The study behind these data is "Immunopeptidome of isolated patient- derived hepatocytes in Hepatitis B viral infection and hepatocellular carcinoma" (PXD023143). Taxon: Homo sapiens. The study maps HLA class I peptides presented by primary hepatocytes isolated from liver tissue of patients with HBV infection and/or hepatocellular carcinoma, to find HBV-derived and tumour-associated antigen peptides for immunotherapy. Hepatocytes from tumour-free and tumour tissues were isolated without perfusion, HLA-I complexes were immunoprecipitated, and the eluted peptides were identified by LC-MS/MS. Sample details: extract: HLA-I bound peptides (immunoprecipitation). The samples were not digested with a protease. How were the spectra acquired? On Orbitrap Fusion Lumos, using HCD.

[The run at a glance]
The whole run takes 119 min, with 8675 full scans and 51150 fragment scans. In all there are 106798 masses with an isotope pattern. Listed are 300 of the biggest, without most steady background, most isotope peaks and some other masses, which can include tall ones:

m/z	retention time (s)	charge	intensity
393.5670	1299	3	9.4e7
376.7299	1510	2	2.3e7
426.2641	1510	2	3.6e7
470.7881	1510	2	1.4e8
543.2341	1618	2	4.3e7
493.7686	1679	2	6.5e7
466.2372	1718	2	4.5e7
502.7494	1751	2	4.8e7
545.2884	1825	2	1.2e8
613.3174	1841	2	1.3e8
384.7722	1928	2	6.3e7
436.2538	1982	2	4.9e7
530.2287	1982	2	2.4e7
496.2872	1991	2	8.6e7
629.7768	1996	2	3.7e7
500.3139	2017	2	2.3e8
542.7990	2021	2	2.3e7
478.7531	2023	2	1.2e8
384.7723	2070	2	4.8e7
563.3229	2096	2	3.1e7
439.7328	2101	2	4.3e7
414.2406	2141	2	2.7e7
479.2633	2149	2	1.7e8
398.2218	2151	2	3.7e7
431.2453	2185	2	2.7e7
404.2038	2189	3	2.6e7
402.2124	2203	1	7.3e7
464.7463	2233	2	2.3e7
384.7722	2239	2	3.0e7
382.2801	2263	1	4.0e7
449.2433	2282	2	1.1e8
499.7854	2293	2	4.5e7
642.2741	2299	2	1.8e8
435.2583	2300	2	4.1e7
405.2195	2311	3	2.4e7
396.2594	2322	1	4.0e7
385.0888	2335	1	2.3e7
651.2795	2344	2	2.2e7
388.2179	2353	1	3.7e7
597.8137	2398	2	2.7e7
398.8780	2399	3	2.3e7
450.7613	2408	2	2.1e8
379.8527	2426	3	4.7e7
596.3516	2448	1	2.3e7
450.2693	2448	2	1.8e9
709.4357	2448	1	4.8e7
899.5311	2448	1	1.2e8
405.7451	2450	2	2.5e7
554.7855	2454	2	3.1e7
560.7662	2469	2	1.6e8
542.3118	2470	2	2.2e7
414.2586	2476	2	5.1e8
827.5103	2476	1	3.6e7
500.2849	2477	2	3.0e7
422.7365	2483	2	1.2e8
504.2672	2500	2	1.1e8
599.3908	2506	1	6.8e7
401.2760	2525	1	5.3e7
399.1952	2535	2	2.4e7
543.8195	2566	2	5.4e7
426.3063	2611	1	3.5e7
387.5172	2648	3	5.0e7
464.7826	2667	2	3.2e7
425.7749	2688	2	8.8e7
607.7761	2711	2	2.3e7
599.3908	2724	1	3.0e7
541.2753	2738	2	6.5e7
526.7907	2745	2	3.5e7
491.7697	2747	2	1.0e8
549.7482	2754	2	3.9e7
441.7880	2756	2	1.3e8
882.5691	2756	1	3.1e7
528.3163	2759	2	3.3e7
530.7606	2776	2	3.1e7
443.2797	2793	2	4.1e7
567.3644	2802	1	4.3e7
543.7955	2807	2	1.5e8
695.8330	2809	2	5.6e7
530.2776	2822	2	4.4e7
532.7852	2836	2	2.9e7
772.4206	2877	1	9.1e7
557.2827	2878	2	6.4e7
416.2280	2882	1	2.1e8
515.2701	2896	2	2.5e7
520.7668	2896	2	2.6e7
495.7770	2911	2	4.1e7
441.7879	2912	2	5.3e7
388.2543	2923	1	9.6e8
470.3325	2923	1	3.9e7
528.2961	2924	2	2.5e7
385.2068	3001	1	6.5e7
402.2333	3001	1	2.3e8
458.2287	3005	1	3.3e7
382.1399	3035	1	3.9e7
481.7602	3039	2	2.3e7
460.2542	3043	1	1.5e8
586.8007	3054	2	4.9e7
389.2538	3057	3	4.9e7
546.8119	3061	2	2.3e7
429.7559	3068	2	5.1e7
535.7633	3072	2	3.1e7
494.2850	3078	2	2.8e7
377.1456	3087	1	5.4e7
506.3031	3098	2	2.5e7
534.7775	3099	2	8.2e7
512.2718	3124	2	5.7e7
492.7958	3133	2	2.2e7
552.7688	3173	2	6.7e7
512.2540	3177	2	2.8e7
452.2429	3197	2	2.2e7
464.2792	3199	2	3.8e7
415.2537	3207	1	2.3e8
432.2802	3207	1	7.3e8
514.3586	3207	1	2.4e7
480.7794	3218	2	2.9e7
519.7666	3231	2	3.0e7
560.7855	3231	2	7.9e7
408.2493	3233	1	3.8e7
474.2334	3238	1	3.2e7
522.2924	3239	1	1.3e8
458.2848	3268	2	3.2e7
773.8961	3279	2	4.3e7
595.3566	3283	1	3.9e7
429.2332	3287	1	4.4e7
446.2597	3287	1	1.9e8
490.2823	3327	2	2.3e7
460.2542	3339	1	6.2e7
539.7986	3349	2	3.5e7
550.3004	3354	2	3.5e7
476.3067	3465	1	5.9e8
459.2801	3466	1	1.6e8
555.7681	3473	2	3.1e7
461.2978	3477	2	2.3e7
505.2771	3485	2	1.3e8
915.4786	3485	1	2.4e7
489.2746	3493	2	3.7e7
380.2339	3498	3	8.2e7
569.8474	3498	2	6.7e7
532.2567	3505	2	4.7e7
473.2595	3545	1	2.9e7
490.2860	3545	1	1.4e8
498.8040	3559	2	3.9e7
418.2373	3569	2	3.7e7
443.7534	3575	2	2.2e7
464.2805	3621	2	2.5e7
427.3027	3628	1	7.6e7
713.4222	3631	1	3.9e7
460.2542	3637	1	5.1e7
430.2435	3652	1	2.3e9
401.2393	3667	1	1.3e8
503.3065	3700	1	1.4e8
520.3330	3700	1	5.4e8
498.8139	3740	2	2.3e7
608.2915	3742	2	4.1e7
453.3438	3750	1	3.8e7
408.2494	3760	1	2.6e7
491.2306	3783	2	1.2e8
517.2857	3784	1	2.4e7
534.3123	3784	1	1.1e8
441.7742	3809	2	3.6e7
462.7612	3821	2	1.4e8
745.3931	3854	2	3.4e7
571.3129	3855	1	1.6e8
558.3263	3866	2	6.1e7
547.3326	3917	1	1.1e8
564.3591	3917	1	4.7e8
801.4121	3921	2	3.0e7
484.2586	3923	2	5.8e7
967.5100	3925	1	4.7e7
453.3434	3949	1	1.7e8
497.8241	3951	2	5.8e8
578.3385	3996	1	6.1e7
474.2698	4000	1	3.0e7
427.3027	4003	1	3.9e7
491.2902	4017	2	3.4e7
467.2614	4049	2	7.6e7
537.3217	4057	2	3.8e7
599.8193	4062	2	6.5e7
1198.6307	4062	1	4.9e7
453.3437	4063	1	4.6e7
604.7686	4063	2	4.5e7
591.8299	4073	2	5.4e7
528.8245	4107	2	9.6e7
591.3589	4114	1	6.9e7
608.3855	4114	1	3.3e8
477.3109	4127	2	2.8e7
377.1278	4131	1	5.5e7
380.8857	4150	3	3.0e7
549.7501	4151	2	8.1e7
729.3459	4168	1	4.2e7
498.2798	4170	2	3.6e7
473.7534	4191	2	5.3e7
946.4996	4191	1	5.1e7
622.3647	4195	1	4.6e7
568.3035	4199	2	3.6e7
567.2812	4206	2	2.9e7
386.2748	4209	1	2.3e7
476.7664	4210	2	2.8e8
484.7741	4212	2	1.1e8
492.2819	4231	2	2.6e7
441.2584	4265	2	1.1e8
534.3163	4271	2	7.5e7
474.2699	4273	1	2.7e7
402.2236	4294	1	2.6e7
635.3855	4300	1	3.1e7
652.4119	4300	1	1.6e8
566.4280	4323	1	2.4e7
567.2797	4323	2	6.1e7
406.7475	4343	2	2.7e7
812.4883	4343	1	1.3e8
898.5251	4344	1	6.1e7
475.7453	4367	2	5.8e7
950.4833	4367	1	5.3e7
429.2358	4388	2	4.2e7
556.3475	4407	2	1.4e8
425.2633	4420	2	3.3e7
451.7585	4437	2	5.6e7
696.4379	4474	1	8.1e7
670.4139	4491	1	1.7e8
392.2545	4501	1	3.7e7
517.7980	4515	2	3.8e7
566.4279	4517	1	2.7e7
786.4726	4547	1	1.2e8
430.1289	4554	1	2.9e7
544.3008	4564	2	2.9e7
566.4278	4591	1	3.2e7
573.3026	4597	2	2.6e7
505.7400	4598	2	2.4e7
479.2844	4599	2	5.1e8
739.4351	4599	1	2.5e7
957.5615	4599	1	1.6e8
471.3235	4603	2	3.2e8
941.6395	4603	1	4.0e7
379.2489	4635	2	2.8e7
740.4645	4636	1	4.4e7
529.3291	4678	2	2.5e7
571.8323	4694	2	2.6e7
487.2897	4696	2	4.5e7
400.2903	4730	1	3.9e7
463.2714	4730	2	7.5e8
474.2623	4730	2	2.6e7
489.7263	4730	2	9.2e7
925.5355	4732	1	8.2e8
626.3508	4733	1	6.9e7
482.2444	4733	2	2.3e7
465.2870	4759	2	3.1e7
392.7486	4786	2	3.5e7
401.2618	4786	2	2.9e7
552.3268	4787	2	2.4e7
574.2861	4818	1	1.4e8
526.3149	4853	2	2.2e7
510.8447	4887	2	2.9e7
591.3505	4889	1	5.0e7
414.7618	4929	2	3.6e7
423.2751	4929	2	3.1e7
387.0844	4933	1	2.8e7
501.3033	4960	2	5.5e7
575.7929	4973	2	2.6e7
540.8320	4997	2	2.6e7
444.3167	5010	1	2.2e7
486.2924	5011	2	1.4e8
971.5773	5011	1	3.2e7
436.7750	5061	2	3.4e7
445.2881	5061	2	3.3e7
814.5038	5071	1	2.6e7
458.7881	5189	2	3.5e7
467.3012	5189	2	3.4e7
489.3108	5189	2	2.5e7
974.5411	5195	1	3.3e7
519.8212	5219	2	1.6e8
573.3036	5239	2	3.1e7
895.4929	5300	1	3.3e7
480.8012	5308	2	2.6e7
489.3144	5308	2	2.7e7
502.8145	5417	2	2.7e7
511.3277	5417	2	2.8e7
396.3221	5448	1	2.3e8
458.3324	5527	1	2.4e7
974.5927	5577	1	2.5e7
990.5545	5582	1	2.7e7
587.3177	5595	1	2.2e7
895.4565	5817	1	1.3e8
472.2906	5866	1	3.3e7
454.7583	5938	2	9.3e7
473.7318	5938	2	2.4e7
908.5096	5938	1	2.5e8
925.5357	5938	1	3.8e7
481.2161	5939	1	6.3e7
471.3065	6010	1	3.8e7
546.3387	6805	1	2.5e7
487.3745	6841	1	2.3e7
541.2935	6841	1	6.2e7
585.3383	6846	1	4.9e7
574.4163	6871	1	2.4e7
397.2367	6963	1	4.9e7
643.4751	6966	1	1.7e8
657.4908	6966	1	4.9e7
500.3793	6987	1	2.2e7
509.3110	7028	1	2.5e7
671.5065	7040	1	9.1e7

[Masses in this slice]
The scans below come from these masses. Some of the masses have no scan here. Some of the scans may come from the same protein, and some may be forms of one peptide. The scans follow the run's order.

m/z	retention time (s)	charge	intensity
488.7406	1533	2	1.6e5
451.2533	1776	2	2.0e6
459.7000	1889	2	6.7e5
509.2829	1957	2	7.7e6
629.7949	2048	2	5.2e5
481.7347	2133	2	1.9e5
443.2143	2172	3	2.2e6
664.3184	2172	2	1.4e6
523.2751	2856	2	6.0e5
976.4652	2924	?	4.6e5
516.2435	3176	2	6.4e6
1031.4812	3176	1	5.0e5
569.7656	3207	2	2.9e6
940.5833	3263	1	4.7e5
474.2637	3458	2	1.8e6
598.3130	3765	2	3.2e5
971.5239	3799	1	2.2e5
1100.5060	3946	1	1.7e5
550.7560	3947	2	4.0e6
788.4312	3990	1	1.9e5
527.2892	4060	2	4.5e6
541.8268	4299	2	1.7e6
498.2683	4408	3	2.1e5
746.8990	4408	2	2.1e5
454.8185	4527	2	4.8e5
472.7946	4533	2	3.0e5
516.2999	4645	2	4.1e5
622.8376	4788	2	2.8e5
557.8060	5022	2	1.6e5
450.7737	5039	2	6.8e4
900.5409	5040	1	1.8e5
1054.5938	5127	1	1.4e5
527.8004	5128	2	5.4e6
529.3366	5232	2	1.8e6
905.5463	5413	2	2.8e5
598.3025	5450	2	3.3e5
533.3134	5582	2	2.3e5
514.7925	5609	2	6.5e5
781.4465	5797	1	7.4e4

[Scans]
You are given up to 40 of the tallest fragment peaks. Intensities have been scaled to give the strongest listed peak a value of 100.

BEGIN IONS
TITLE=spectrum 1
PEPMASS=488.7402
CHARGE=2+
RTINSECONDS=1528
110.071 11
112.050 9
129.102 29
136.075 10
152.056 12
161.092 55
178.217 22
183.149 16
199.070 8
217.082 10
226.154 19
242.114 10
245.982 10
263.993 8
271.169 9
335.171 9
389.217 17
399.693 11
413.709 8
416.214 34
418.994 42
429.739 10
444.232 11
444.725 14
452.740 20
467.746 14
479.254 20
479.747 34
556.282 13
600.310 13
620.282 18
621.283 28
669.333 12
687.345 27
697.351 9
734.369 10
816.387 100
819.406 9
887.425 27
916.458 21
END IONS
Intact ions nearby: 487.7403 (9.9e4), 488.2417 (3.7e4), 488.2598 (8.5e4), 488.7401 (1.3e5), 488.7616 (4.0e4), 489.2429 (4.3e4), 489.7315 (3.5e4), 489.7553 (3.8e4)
Ion assignments:
Y immonium	136.075
y2	161.092
b2	226.154
b6-H2O^2+	335.171
b3	389.217
b7-H2O^2+	399.693
b5	600.310
b6-H2O	669.333
b6	687.345
b7	816.387
b8	887.425
Possible identities:
  KPYPNSEAA - 0.99
Source protein: Cytochrome c1, heme protein, mitochondrial (CYC1, P08574)

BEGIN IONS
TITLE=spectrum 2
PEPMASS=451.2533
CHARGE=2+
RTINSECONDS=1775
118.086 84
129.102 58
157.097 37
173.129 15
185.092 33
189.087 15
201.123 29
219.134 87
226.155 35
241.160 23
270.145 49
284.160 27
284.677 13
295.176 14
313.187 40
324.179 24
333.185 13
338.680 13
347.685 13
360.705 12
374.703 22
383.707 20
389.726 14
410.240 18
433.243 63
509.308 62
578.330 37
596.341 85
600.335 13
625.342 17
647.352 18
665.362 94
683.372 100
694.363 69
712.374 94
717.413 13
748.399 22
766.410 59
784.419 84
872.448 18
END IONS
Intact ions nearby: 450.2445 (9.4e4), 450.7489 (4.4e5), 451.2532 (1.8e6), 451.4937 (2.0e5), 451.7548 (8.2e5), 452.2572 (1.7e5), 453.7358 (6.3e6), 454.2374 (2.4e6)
Ion assignments:
y1	118.086
a2	157.097
b2	185.092
int(ST)	189.087
y2-H2O	201.123
y2	219.134
int(PK)	226.155
int(PVS)	284.160
b3-H2O	295.176
b3	313.187
b7-H2O^2+	333.185
b8-H2O^2+	383.707
b4	410.240
b5	509.308
b6-H2O	578.330
b6	596.341
b7-H2O	665.362
b7	683.372
y7	717.413
b8-H2O	766.410
b8	784.419
Possible identities:
  SPKPVSSTV - 0.99
Source protein: E3 ubiquitin-protein ligase HECTD1 (HECTD1, Q9ULT8)

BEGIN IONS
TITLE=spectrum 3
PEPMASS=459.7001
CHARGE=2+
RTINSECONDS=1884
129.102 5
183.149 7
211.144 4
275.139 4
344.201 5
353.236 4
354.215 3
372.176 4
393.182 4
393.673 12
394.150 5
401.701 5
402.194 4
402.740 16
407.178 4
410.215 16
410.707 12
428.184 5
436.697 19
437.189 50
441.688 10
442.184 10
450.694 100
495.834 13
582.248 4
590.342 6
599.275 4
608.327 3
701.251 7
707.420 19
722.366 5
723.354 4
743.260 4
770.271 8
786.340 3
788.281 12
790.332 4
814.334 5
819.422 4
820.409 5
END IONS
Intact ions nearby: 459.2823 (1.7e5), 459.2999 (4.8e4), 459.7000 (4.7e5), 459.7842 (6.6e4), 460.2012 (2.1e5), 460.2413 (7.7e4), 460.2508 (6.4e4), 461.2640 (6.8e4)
Ion assignments: none
Possible identities: unassigned

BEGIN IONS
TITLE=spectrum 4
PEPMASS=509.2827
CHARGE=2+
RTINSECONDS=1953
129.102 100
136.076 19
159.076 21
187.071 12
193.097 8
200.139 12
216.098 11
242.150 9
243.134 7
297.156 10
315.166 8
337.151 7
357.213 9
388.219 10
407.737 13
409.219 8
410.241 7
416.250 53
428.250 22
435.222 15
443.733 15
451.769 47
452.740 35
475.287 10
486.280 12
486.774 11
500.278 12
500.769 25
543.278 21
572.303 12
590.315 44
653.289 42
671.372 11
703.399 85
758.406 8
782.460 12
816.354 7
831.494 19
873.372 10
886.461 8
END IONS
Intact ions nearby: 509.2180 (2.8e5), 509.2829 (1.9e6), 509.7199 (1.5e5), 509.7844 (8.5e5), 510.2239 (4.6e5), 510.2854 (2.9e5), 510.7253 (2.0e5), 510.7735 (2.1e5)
Ion assignments:
a2	159.076
b2	187.071
int(AK)	200.139
int(SQ)	216.098
y2-H2O	242.150
y2-NH3	243.134
b3-H2O	297.156
b3	315.166
int(KLD)	357.213
y7-NH3^2+	407.737
b4-H2O	410.241
y7^2+	416.250
b4	428.250
b8-NH3^2+	435.222
b8^2+	443.733
y8^2+	451.769
y4	475.287
prec-H2O^2+	500.278
prec-NH3^2+	500.769
b5	543.278
y5-H2O	572.303
y5	590.315
b6	671.372
y6	703.399
b7	758.406
y7	831.494
b8	886.461
Possible identities:
  DAKLDKSQI - 0.99
Source protein: Heat shock cognate 71 kDa protein (HSPA8, P11142)

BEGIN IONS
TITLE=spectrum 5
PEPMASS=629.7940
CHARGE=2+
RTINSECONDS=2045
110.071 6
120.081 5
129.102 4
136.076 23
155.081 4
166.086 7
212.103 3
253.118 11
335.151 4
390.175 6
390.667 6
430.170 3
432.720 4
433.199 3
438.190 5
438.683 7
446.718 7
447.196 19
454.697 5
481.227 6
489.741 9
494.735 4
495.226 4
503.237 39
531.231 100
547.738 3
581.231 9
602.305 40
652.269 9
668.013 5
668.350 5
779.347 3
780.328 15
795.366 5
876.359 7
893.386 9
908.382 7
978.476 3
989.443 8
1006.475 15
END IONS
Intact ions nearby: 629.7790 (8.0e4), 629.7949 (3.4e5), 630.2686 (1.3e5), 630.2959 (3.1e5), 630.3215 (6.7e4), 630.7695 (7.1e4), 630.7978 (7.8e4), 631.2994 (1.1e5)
Ion assignments:
H immonium	110.071
Y immonium	136.076
b2	212.103
y2	253.118
b7^2+	390.175
b8-H2O^2+	438.190
b8-NH3^2+	438.683
b8^2+	447.196
b9-H2O^2+	494.735
b9-NH3^2+	495.226
b7	779.347
b8-NH3	876.359
b8	893.386
a9	978.476
b9-NH3	989.443
b9	1006.475
Possible identities:
  NPSQTHNNLYA - 0.90
Source protein: Protein transport protein Sec23B (SEC23B, Q15437)
Probable co-eluting peptide: AQHDEAQQNAF, 2+, precursor 629.78. Ions: y1 166.086, b5 581.231, b6 652.269, b7 780.328, b8 908.382

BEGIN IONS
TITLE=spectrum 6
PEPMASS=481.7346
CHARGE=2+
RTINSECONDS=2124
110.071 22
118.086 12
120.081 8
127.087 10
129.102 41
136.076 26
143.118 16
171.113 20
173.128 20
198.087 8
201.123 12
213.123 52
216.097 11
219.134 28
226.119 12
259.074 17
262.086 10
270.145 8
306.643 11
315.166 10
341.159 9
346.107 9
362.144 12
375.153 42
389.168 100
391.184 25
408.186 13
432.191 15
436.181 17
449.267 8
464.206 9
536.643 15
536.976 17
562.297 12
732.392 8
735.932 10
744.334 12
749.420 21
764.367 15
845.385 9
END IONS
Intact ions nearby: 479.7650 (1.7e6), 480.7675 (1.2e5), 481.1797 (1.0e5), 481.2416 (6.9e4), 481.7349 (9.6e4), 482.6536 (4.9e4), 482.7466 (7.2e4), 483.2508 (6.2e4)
Ion assignments:
y1	118.086
a2	143.118
b2	171.113
y2-H2O	201.123
y2	219.134
y3-H2O	315.166
b4	432.191
b7	744.334
b8	845.385
Possible identities:
  VAM(ox)NPTNTV - 0.99
Source protein: Heat shock cognate 71 kDa protein (HSPA8, P11142)

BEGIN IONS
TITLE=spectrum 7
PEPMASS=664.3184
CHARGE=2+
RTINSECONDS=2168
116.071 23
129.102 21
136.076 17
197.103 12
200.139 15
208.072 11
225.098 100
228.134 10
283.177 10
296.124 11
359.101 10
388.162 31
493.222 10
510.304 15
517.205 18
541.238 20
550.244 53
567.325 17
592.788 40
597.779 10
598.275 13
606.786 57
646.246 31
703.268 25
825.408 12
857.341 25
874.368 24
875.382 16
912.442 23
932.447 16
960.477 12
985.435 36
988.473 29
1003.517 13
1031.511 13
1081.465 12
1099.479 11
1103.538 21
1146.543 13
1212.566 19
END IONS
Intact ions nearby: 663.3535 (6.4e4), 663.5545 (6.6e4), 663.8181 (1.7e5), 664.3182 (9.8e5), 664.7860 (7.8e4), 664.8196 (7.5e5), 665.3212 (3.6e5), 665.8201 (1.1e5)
Ion assignments:
y1	116.071
Y immonium	136.076
a2	197.103
int(NL-CO)	200.139
b2	225.098
int(NL)	228.134
int(PGK)	283.177
b3	388.162
b9^2+	493.222
int(PGKNL)	510.304
b4	517.205
b10-H2O^2+	541.238
b10^2+	550.244
b11-H2O^2+	597.779
b11-NH3^2+	598.275
b11^2+	606.786
b5	646.246
b6	703.268
b8	857.341
b9	985.435
b10-H2O	1081.465
b10	1099.479
y10	1103.538
b11	1212.566
Possible identities:
  SHYEEGPGKNLP - 0.99
Source protein: Cytochrome c oxidase subunit 7C, mitochondrial (COX7C, P15954)

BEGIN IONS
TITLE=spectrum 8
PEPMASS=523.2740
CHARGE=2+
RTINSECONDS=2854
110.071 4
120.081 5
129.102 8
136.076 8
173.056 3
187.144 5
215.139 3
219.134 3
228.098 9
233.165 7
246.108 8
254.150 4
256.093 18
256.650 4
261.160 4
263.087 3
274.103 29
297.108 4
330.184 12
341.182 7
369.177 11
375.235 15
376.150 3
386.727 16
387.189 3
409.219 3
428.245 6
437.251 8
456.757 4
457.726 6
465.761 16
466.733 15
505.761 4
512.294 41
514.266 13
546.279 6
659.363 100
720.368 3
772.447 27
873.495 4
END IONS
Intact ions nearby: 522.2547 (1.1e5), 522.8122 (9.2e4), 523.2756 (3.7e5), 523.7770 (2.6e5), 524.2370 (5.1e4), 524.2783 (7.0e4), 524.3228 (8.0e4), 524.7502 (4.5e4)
Ion assignments:
H immonium	110.071
F immonium	120.081
b2	173.056
int(TI-CO)	187.144
int(TI)	215.139
y2	219.134
int(IF-CO)	233.165
a3	246.108
b3-H2O	256.093
y4^2+	256.650
int(IF)	261.160
b3	274.103
y5^2+	330.184
b4-H2O	369.177
y3	375.235
y6^2+	386.727
b4	387.189
y7-H2O^2+	428.245
y7^2+	437.251
y8-H2O^2+	456.757
b8^2+	457.726
y8^2+	465.761
y4	512.294
prec-H2O^2+	514.266
y5	659.363
y6	772.447
y7	873.495
Possible identities:
  DGTIFHRSI - 0.99
Source protein: RING-type E3 ubiquitin-protein ligase PPIL2 (PPIL2, Q13356)

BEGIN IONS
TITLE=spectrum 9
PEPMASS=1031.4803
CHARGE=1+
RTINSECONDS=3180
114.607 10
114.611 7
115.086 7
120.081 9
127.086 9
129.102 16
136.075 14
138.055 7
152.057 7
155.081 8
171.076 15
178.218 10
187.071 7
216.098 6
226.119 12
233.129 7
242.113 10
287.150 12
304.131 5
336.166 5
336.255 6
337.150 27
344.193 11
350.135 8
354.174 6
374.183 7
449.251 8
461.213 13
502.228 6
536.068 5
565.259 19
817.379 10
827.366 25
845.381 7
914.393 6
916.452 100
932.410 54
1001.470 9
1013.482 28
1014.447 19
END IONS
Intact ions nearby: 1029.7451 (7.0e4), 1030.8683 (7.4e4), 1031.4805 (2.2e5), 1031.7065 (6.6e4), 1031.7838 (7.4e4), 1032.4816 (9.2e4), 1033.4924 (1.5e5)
Ion assignments:
F immonium	120.081
Y immonium	136.075
b2	187.071
b3	350.135
b7	827.366
b8	914.393
y8	916.452
prec-H2O	1013.482
prec-NH3	1014.447
Possible identities:
  DAYSSFRSV - 0.99
Source protein: Torsin-1A-interacting protein 1 (TOR1AIP1, Q5JTV8)

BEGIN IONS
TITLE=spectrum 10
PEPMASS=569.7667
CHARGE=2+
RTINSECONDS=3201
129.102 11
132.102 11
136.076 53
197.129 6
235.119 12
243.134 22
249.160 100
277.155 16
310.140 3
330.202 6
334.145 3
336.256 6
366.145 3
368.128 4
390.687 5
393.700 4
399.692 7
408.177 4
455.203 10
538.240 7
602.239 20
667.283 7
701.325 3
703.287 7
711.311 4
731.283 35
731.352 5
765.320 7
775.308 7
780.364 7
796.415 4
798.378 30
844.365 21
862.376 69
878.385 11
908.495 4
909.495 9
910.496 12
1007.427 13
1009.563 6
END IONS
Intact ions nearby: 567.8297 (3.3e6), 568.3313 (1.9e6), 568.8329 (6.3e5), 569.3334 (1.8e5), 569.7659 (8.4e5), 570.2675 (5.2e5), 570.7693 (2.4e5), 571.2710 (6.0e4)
Ion assignments:
y1	132.102
Y immonium	136.076
int(PH)	235.119
y2-H2O	243.134
a2	249.160
b2	277.155
int(GYM(ox))	368.128
y3	408.177
int(PHGY)	455.203
int(PHGYM(ox))	602.239
y6-CH4SO	701.325
int(PHGYM(ox)E)	731.283
b6	731.352
y6	765.320
y7-CH4SO	798.378
y7-H2O	844.365
y7	862.376
b7	878.385
b8	1007.427
Possible identities:
  YIPHGYM(ox)EL - 0.99
Source protein: Kynurenine 3-monooxygenase (KMO, O15229)

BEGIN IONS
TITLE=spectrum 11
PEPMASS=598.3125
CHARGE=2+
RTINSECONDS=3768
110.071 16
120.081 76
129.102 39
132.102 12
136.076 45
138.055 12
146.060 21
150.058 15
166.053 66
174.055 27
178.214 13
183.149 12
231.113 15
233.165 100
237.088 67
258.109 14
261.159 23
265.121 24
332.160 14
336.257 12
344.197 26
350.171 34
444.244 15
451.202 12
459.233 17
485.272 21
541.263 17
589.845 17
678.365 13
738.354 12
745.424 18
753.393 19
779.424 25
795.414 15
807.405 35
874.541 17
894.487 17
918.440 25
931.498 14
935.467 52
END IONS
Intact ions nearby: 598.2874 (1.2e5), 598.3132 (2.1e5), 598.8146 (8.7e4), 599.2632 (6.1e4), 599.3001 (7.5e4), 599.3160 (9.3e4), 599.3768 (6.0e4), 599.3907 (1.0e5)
Ion assignments:
F immonium	120.081
y1	166.053
a2	233.165
int(QE)	258.109
b2	261.159
y2	265.121
y3	451.202
y7-H2O^2+	459.233
int(QEKV)	485.272
y5	678.365
b6	745.424
y6	807.405
y7-NH3	918.440
b7	931.498
y7	935.467
Possible identities:
  FLQEKVWVM(ox) - 0.99
Source protein: CD160 antigen (CD160, O95971)

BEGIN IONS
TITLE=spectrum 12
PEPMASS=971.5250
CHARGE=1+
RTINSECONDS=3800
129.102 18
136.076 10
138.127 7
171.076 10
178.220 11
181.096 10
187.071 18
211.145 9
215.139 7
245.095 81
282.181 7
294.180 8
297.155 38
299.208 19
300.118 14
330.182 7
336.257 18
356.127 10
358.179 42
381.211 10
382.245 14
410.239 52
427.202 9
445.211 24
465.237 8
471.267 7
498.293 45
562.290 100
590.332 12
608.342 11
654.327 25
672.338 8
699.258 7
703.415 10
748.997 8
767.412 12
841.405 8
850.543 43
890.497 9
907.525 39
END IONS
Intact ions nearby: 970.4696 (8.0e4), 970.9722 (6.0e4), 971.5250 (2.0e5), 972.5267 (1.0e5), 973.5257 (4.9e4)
Ion assignments:
b2	211.145
b3	282.181
int(PAQ)	297.155
int(PM(ox)I)	358.179
a4	382.245
b4	410.239
int(PM(ox)IS)	445.211
y4	465.237
y5-CH4SO	498.293
y5	562.290
b6-CH4SO	590.332
b6	654.327
y6-H2O	672.338
b7-CH4SO	703.415
b7	767.412
y8-NH3	841.405
prec-CH4SO	907.525
Possible identities:
  LPAQPM(ox)ISV - 0.99
Source protein: Kynurenine 3-monooxygenase (KMO, O15229)

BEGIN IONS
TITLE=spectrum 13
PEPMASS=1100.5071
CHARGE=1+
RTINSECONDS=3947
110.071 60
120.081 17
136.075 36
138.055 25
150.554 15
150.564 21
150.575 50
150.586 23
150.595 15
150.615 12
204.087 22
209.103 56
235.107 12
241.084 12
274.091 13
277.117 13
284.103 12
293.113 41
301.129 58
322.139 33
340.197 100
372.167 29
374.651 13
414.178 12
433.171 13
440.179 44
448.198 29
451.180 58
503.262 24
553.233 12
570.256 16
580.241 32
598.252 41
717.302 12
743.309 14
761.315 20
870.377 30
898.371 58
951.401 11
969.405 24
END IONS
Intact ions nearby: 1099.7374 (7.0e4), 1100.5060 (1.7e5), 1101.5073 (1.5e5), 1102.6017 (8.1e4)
Ion assignments:
H immonium	110.071
F immonium	120.081
Y immonium	136.075
int(HA)	209.103
int(AY)	235.107
int(EF)	277.117
int(YE)	293.113
int(YH)	301.129
b3	322.139
y3	340.197
int(YHA)	372.167
b4-H2O	433.171
int(YEF)	440.179
int(FYH)	448.198
b4	451.180
y4	503.262
a5	570.256
b5-H2O	580.241
b5	598.252
b6-H2O	743.309
b6	761.315
a7	870.377
b7	898.371
b8-H2O	951.401
b8	969.405
Possible identities:
  SAYEFYHAL - 0.99
Source protein: Endothelial PAS domain-containing protein 1 (EPAS1, Q99814)

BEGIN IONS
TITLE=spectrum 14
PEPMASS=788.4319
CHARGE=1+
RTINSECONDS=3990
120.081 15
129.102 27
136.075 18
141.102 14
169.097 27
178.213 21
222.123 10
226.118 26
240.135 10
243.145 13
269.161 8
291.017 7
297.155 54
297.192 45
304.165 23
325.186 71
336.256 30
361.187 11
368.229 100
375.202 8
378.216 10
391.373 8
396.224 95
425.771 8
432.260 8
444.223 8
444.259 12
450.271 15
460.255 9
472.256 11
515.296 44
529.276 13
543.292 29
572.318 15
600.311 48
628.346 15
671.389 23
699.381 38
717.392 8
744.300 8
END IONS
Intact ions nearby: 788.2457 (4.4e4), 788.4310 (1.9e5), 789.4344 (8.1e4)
Ion assignments:
F immonium	120.081
a2	141.102
b2	169.097
int(PAG)	226.118
b3	240.135
a4	269.161
b4	297.155
int(GVF)	304.165
int(PAGV)	325.186
int(GVFG)	361.187
a5	368.229
y4-H2O	375.202
b5-H2O	378.216
b5	396.224
int(PAGVF)	472.256
a6	515.296
int(PAGVFG)	529.276
b6	543.292
a7	572.318
b7	600.311
a8	671.389
b8	699.381
y8	717.392
Possible identities:
  APAGVFGVA - 0.99
Source protein: GPI alpha-1,4-mannosyltransferase I, catalytic subunit (PIGM, Q9H3S5)

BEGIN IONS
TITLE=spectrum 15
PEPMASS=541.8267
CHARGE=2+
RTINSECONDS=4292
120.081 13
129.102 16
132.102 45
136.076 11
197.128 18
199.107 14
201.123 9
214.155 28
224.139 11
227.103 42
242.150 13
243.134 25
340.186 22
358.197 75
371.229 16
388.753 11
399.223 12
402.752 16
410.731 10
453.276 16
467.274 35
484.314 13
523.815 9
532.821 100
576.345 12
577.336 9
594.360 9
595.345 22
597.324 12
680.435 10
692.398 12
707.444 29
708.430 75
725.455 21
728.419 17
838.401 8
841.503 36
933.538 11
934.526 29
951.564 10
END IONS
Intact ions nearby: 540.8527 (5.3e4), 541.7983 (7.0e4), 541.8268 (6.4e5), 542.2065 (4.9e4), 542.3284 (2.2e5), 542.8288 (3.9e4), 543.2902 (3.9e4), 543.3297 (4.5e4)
Ion assignments:
y1	132.102
int(PE-CO)	199.107
a2	214.155
b2-H2O	224.139
int(PE)	227.103
b2	242.150
y2-H2O	243.134
y3-H2O	340.186
y3	358.197
int(IKE)	371.229
b7-H2O^2+	402.752
b8-H2O^2+	467.274
int(LIKE)	484.314
prec-H2O^2+	532.821
b5-H2O	594.360
b5-NH3	595.345
b6-H2O	707.444
b6-NH3	708.430
b6	725.455
y6	728.419
y7	841.503
b8-H2O	933.538
b8-NH3	934.526
Possible identities:
  QLIKELPEL - 0.99
Source protein: Programmed cell death 6-interacting protein (PDCD6IP, Q8WUM4)

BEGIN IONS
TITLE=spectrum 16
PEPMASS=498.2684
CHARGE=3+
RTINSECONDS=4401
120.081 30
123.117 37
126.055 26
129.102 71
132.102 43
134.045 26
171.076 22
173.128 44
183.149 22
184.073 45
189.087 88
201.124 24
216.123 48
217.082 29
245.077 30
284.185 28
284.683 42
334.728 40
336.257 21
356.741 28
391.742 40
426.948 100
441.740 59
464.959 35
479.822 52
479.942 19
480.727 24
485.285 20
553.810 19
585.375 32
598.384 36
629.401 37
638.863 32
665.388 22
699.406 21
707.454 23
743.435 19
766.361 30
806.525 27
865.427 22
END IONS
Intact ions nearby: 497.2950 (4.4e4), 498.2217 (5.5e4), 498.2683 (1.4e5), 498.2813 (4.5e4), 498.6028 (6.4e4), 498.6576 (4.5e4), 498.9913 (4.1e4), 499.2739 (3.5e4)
Ion assignments:
F immonium	120.081
y1	134.045
a2	189.087
b2	217.082
y2-H2O	245.077
y9^2+	553.810
y11^2+	638.863
y6	766.361
y7	865.427
Possible identities:
  SEGLKLVDKFLED - 0.90
Source protein: Alpha-1-antitrypsin (SERPINA1, P01009)

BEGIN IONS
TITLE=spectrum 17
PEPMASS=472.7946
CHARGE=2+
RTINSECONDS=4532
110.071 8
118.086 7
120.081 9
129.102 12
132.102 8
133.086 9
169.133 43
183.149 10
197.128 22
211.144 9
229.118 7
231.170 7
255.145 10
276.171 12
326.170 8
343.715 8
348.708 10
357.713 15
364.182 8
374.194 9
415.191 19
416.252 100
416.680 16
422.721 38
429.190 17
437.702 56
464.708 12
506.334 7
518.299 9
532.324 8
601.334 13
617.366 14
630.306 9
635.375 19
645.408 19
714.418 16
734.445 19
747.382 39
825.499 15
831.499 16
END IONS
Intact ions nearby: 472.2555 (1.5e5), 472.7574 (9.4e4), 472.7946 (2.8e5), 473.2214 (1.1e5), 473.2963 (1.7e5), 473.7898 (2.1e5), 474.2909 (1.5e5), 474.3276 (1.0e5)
Ion assignments:
y1	118.086
F immonium	120.081
a2	183.149
b2	211.144
y2	231.170
int(PVE)	326.170
b6-H2O^2+	348.708
b6^2+	357.713
y7^2+	416.252
y4	506.334
int(EFKL)	518.299
int(PVEFK)	601.334
y5-H2O	617.366
y5	635.375
b6	714.418
y6	734.445
y7	831.499
Possible identities:
  IPVEFKLV - 0.99
Source protein: Endoplasmic reticulum transmembrane helix translocase (ATP13A1, Q9HD20)

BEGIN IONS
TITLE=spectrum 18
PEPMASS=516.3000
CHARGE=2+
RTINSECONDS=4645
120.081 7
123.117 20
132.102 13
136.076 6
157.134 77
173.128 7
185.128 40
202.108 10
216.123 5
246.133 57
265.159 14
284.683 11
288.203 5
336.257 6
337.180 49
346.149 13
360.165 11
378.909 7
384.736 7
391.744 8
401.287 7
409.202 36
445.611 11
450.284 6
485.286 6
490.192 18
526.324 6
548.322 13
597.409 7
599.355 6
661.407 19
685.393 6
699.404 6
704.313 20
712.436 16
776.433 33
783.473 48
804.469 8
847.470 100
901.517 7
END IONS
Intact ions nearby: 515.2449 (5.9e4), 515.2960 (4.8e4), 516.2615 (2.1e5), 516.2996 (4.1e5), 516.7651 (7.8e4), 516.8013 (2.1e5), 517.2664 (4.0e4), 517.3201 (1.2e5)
Ion assignments:
y1	132.102
a2	157.134
b2	185.128
y2	288.203
y3	401.287
y4	548.322
y5-CH4SO	597.409
y5	661.407
y6-CH4SO	712.436
y6	776.433
y7-CH4SO	783.473
y7	847.470
Possible identities:
  ALADLM(ox)LRL - 0.99
Source protein: Harmonin-binding protein USHBP1 (USHBP1, Q8N6Y0)

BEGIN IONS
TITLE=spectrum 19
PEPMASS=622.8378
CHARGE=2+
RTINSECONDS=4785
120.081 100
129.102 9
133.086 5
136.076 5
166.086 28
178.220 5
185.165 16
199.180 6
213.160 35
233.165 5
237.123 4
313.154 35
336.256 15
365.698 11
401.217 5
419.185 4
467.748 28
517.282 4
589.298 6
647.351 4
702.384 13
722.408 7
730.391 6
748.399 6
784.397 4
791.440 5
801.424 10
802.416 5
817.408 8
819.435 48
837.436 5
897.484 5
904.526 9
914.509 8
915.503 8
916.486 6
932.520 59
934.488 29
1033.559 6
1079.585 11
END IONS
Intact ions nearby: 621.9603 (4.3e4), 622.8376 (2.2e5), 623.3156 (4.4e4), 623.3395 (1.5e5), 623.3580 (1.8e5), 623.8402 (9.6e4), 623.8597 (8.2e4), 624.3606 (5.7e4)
Ion assignments:
F immonium	120.081
Y immonium	136.076
y1	166.086
y2	313.154
b7-H2O^2+	365.698
b8-H2O^2+	401.217
b6	647.351
b7-H2O	730.391
b7	748.399
a8	791.440
b8-H2O	801.424
b8-NH3	802.416
b8	819.435
a9	904.526
b9-H2O	914.509
b9	932.520
b10	1079.585
Possible identities:
  KYLGNATAIFF - 0.99
Source protein: Alpha-1-antitrypsin (SERPINA1, P01009)

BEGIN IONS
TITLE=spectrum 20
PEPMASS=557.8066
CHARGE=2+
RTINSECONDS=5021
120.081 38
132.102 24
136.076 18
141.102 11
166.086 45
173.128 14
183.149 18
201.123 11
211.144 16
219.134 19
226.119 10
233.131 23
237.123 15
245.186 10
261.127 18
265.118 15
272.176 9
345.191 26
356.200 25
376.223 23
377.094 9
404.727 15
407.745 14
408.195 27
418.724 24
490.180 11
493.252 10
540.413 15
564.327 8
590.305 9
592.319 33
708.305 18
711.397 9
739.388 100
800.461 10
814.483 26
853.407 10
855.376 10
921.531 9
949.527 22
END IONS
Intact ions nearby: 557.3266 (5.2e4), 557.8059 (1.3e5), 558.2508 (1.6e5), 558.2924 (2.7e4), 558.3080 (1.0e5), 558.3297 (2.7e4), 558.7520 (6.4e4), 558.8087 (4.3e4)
Ion assignments:
F immonium	120.081
y1	166.086
int(PL-CO)	183.149
int(PL)	211.144
y3	376.223
b7^2+	418.724
b4	493.252
a5	564.327
b5	592.319
a6	711.397
b6	739.388
a8	921.531
b8	949.527
Possible identities:
  LQNHVFPLF - 0.99
Source protein: Importin-7 (IPO7, O95373)

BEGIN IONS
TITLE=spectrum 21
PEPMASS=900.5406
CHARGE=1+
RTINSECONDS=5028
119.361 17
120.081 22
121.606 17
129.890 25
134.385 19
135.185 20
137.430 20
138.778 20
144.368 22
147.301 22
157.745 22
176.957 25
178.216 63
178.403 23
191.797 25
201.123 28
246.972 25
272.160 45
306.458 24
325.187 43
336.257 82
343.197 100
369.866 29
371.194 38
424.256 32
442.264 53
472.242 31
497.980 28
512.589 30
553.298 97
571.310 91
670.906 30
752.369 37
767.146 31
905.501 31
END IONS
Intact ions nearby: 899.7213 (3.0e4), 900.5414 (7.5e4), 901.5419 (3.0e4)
Ion assignments:
b2	201.123
b3	272.160
b4-H2O	325.187
b4	343.197
int(AAVE)	371.194
b5-H2O	424.256
b5	442.264
b6-H2O	553.298
b6	571.310
Possible identities:
  SLAAVEVLV - 0.98
Source protein: Mediator of RNA polymerase II transcription subunit 13 (MED13, Q9UHV7)

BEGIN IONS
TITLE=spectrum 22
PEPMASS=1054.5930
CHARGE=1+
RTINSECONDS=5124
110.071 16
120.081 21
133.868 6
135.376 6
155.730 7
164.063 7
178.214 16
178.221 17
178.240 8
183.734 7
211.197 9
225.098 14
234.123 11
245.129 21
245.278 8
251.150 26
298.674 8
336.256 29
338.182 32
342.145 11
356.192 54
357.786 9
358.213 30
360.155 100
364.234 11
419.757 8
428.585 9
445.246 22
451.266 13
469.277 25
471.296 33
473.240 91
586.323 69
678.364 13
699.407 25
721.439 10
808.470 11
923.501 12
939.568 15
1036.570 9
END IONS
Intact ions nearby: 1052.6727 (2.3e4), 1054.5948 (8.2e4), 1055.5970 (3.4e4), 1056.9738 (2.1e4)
Ion assignments:
H immonium	110.071
F immonium	120.081
int(HS)	225.098
int(PF)	245.129
int(IH)	251.150
y3-H2O	338.182
y3	356.192
int(PFI)	358.213
b3	360.155
int(IIH)	364.234
a4	445.246
y4-H2O	451.266
y4	469.277
int(PFII)	471.296
b4	473.240
b5	586.323
b6	699.407
int(PFIIIH)	721.439
b8	923.501
y8	939.568
Possible identities:
  DPFIIIHSI - 0.99
Source protein: NudC domain-containing protein 1 (NUDCD1, Q96RS6)

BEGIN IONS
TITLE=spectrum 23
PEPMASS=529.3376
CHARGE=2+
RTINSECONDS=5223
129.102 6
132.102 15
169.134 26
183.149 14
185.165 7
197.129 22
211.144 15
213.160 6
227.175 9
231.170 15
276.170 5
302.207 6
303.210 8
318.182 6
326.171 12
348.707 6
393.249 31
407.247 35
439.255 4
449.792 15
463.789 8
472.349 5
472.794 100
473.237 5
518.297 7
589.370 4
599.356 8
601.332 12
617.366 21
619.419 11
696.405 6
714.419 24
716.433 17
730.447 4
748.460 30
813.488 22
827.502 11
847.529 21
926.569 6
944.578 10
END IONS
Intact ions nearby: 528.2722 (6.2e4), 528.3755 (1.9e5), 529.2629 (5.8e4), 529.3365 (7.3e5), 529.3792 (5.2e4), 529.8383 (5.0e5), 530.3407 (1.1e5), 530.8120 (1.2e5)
Compared with scan 17, this peptide measures about 113.09 Da heavier. The peaks in common include scan 17's b2 and b6. Shifted by that mass: that scan's y1 to 231.170 (y2 here), y4 to 619.419 (y5 here), y5 to 748.460 (y6 here), y6 to 847.529 (y7 here), y7 to 944.578 (y8 here).
Ion assignments:
y1	132.102
int(PV-CO)	169.134
a2	183.149
int(PV)	197.129
b2	211.144
y2-H2O	213.160
y2	231.170
int(FK)	276.170
int(PVE)	326.171
b6-H2O^2+	348.707
b4	439.255
b8^2+	463.789
y4	472.349
y8^2+	472.794
int(PVEF)	473.237
int(EFKL)	518.297
int(PVEFK)	601.332
y5	619.419
b6-H2O	696.405
b6	714.419
y6-H2O	730.447
y6	748.460
b7	827.502
y7	847.529
b8	926.569
y8	944.578
Possible identities:
  IPVEFKLVI - 0.99
Source protein: Endoplasmic reticulum transmembrane helix translocase (ATP13A1, Q9HD20)

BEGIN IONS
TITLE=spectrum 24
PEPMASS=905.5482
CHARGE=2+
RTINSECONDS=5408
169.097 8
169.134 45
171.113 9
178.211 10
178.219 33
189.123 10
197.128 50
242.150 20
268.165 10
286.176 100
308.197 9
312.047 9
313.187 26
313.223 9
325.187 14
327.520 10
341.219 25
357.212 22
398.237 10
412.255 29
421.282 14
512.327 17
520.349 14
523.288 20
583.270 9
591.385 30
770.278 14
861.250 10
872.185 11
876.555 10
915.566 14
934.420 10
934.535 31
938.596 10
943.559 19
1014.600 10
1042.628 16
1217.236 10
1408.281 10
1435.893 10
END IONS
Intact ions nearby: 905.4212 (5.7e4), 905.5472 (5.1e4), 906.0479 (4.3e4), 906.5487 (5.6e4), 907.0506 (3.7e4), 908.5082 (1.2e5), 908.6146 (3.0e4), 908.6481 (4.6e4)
Ion assignments:
b2	171.113
y2	189.123
b3	242.150
y3-H2O	268.165
y3	286.176
int(PPI)	308.197
a4	313.223
int(PVQ)	325.187
b4	341.219
y4	357.212
b5	412.255
int(PPII)	421.282
int(PPIIV)	520.349
int(PTPVQ)	523.288
int(PPIIVA)	591.385
y9	876.555
b10	934.535
Possible identities:
  AVAVAPTPVQPPIIVAPVA - 0.90
Source protein: Ribosome-binding protein 1 (RRBP1, Q9P2E9)

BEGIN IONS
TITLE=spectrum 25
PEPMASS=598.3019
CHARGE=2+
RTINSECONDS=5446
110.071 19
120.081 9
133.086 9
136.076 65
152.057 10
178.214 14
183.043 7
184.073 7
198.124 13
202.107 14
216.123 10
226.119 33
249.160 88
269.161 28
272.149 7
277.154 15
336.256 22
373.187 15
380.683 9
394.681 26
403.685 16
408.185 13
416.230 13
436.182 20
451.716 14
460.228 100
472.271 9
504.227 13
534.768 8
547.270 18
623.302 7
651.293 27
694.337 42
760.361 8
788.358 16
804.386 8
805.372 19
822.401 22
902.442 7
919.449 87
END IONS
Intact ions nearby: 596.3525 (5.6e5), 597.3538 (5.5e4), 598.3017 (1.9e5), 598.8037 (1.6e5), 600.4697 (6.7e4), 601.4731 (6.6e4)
Ion assignments:
H immonium	110.071
F immonium	120.081
Y immonium	136.076
int(PQ-CO)	198.124
int(PQ)	226.119
a2	249.160
y2	269.161
b2	277.154
int(PQF)	373.187
y3	416.230
y7-NH3^2+	451.716
y7^2+	460.228
int(PQFM)	504.227
y4	547.270
int(PQFMF)	651.293
y5	694.337
int(PQFMFH)	788.358
y6-NH3	805.372
y6	822.401
y7	919.449
Possible identities:
  LYPQFMFHL - 0.99
Source protein: Protein transport protein Sec23B (SEC23B, Q15437) (or a close relative)

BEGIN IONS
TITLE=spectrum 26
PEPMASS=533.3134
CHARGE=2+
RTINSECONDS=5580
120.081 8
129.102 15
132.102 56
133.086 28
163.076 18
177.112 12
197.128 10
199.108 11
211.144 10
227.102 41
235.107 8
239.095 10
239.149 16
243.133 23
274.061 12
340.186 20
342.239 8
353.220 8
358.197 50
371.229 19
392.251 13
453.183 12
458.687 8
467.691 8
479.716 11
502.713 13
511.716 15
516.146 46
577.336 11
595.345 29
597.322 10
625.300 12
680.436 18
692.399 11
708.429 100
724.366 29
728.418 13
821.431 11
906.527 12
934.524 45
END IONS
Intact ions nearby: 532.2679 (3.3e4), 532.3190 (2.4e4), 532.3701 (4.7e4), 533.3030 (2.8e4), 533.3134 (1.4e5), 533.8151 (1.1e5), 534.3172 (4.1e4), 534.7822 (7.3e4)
Against scan 15, this peptide measures about 17.03 Da lighter. Recurring here: that scan's y1, y3 and y6. Moved by the same mass: scan 15's b6 to 708.429.
Ion assignments:
y1	132.102
a2	197.128
int(PE-CO)	199.108
int(LP)	211.144
int(PE)	227.102
y2-H2O	243.133
y3-H2O	340.186
int(IKE-H2O)	353.220
y3	358.197
int(IKE)	371.229
b5-H2O	577.336
b5	595.345
a6	680.436
b6	708.429
y6	728.418
a8	906.527
b8	934.524
Possible identities:
  (pyro)-QLIKELPEL - 0.99
Source protein: Programmed cell death 6-interacting protein (PDCD6IP, Q8WUM4)

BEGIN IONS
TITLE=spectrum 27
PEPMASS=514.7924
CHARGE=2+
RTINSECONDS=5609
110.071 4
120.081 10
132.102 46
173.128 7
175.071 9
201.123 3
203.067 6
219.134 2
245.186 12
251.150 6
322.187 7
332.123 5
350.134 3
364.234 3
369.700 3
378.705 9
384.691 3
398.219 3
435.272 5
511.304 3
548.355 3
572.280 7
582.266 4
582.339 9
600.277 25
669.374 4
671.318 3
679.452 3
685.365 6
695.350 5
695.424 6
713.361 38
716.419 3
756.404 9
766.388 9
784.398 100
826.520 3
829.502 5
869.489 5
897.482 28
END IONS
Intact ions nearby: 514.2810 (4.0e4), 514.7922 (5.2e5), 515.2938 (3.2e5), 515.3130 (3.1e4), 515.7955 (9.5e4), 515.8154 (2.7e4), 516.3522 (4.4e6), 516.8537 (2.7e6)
Ion assignments:
H immonium	110.071
F immonium	120.081
y1	132.102
a2	175.071
b2	203.067
y2	245.186
int(LH)	251.150
int(HLA)	322.187
b3-H2O	332.123
b3	350.134
int(LHL)	364.234
int(FLH)	398.219
int(LHLA)	435.272
int(FLHL)	511.304
a5	572.280
b5-H2O	582.266
b5	600.277
y6	679.452
a6	685.365
b6-H2O	695.350
b6	713.361
a7	756.404
b7-H2O	766.388
b7	784.398
y7	826.520
a8	869.489
b8	897.482
Possible identities:
  DSFLHLAII - 0.99
Source protein: NF-kappa-B inhibitor alpha (NFKBIA, P25963)

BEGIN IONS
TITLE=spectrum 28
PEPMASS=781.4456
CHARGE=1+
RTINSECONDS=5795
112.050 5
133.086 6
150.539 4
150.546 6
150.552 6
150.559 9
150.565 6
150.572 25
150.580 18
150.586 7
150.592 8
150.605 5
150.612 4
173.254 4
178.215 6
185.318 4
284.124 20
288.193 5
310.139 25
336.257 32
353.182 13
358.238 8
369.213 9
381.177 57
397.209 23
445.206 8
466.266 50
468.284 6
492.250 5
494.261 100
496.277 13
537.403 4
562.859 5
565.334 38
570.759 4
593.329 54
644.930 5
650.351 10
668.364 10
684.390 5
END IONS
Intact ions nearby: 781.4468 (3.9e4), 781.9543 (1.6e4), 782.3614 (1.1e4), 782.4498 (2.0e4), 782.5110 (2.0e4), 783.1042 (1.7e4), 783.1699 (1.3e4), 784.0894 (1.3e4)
Ion assignments:
int(PDA)	284.124
y3	288.193
b3	310.139
a4	353.182
b4	381.177
int(PDAL)	397.209
a5	466.266
b5	494.261
int(PDALV)	496.277
a6	565.334
b6	593.329
b7	650.351
y7	684.390
Possible identities:
  PPDALVGL - 0.99
Source protein: Protein transport protein Sec23B (SEC23B, Q15437)

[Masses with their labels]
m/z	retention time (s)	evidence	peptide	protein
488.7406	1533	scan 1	KPYPNSEAA	CYC1
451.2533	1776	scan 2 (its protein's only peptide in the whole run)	SPKPVSSTV	HECTD1 (rests on one peptide)
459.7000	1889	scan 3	no label	-
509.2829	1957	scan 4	DAKLDKSQI	HSPA8
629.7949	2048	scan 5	NPSQTHNNLYA	SEC23B
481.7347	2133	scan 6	VAM(ox)NPTNTV	HSPA8
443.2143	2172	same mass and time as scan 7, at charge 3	SHYEEGPGKNLP	COX7C
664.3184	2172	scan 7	SHYEEGPGKNLP	COX7C
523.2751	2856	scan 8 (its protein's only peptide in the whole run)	DGTIFHRSI	PPIL2 (rests on one peptide)
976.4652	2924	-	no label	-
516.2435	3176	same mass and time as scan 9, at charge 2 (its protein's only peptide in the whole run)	DAYSSFRSV	TOR1AIP1 (rests on one peptide)
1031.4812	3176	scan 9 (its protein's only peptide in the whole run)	DAYSSFRSV	TOR1AIP1 (rests on one peptide)
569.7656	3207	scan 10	YIPHGYM(ox)EL	KMO
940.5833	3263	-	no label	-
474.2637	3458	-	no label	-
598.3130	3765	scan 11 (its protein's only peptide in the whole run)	FLQEKVWVM(ox)	CD160 (rests on one peptide)
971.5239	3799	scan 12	LPAQPM(ox)ISV	KMO
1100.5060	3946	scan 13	SAYEFYHAL	EPAS1
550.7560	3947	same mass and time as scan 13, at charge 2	SAYEFYHAL	EPAS1
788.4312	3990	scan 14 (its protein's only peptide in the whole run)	APAGVFGVA	PIGM (rests on one peptide)
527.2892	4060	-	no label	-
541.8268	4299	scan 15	QLIKELPEL	PDCD6IP
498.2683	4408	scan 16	SEGLKLVDKFLED	SERPINA1
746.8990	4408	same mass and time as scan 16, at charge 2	SEGLKLVDKFLED	SERPINA1
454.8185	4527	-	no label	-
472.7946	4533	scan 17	IPVEFKLV	ATP13A1
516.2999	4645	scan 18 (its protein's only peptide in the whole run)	ALADLM(ox)LRL	USHBP1 (rests on one peptide)
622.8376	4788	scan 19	KYLGNATAIFF	SERPINA1
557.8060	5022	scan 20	LQNHVFPLF	IPO7
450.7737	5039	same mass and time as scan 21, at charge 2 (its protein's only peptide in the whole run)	SLAAVEVLV	MED13 (rests on one peptide)
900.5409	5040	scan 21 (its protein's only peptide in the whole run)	SLAAVEVLV	MED13 (rests on one peptide)
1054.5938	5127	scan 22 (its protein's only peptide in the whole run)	DPFIIIHSI	NUDCD1 (rests on one peptide)
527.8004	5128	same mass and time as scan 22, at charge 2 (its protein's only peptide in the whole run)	DPFIIIHSI	NUDCD1 (rests on one peptide)
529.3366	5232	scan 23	IPVEFKLVI	ATP13A1
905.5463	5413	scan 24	AVAVAPTPVQPPIIVAPVA	RRBP1
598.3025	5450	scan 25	LYPQFMFHL	SEC23B (or a close relative)
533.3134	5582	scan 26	(pyro)-QLIKELPEL	PDCD6IP
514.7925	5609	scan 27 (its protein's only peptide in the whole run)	DSFLHLAII	NFKBIA (rests on one peptide)
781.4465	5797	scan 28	PPDALVGL	SEC23B

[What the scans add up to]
- Scans 4 and 6: 2 peptides of Heat shock cognate 71 kDa protein (HSPA8, P11142). These scans cover residues 59-67 and 323-331 of its 646 residues.
- Scans 5, 25 and 28: 3 peptides of Protein transport protein Sec23B (SEC23B, Q15437). These scans cover residues 159-166, 578-586 and 725-735 of its 767 residues. 1 of the peptides could also come from a close relative.
- Scans 10 and 12: 2 peptides of Kynurenine 3-monooxygenase (KMO, O15229). These scans cover residues 189-197 and 280-288 of its 486 residues.
- Scans 16 and 19: 2 peptides of Alpha-1-antitrypsin (SERPINA1, P01009). These scans cover residues 145-157 and 267-277 of its 418 residues.
- Scans 17 and 23: 2 peptides of Endoplasmic reticulum transmembrane helix translocase (ATP13A1, Q9HD20). These scans cover residues 1165-1173 of its 1204 residues.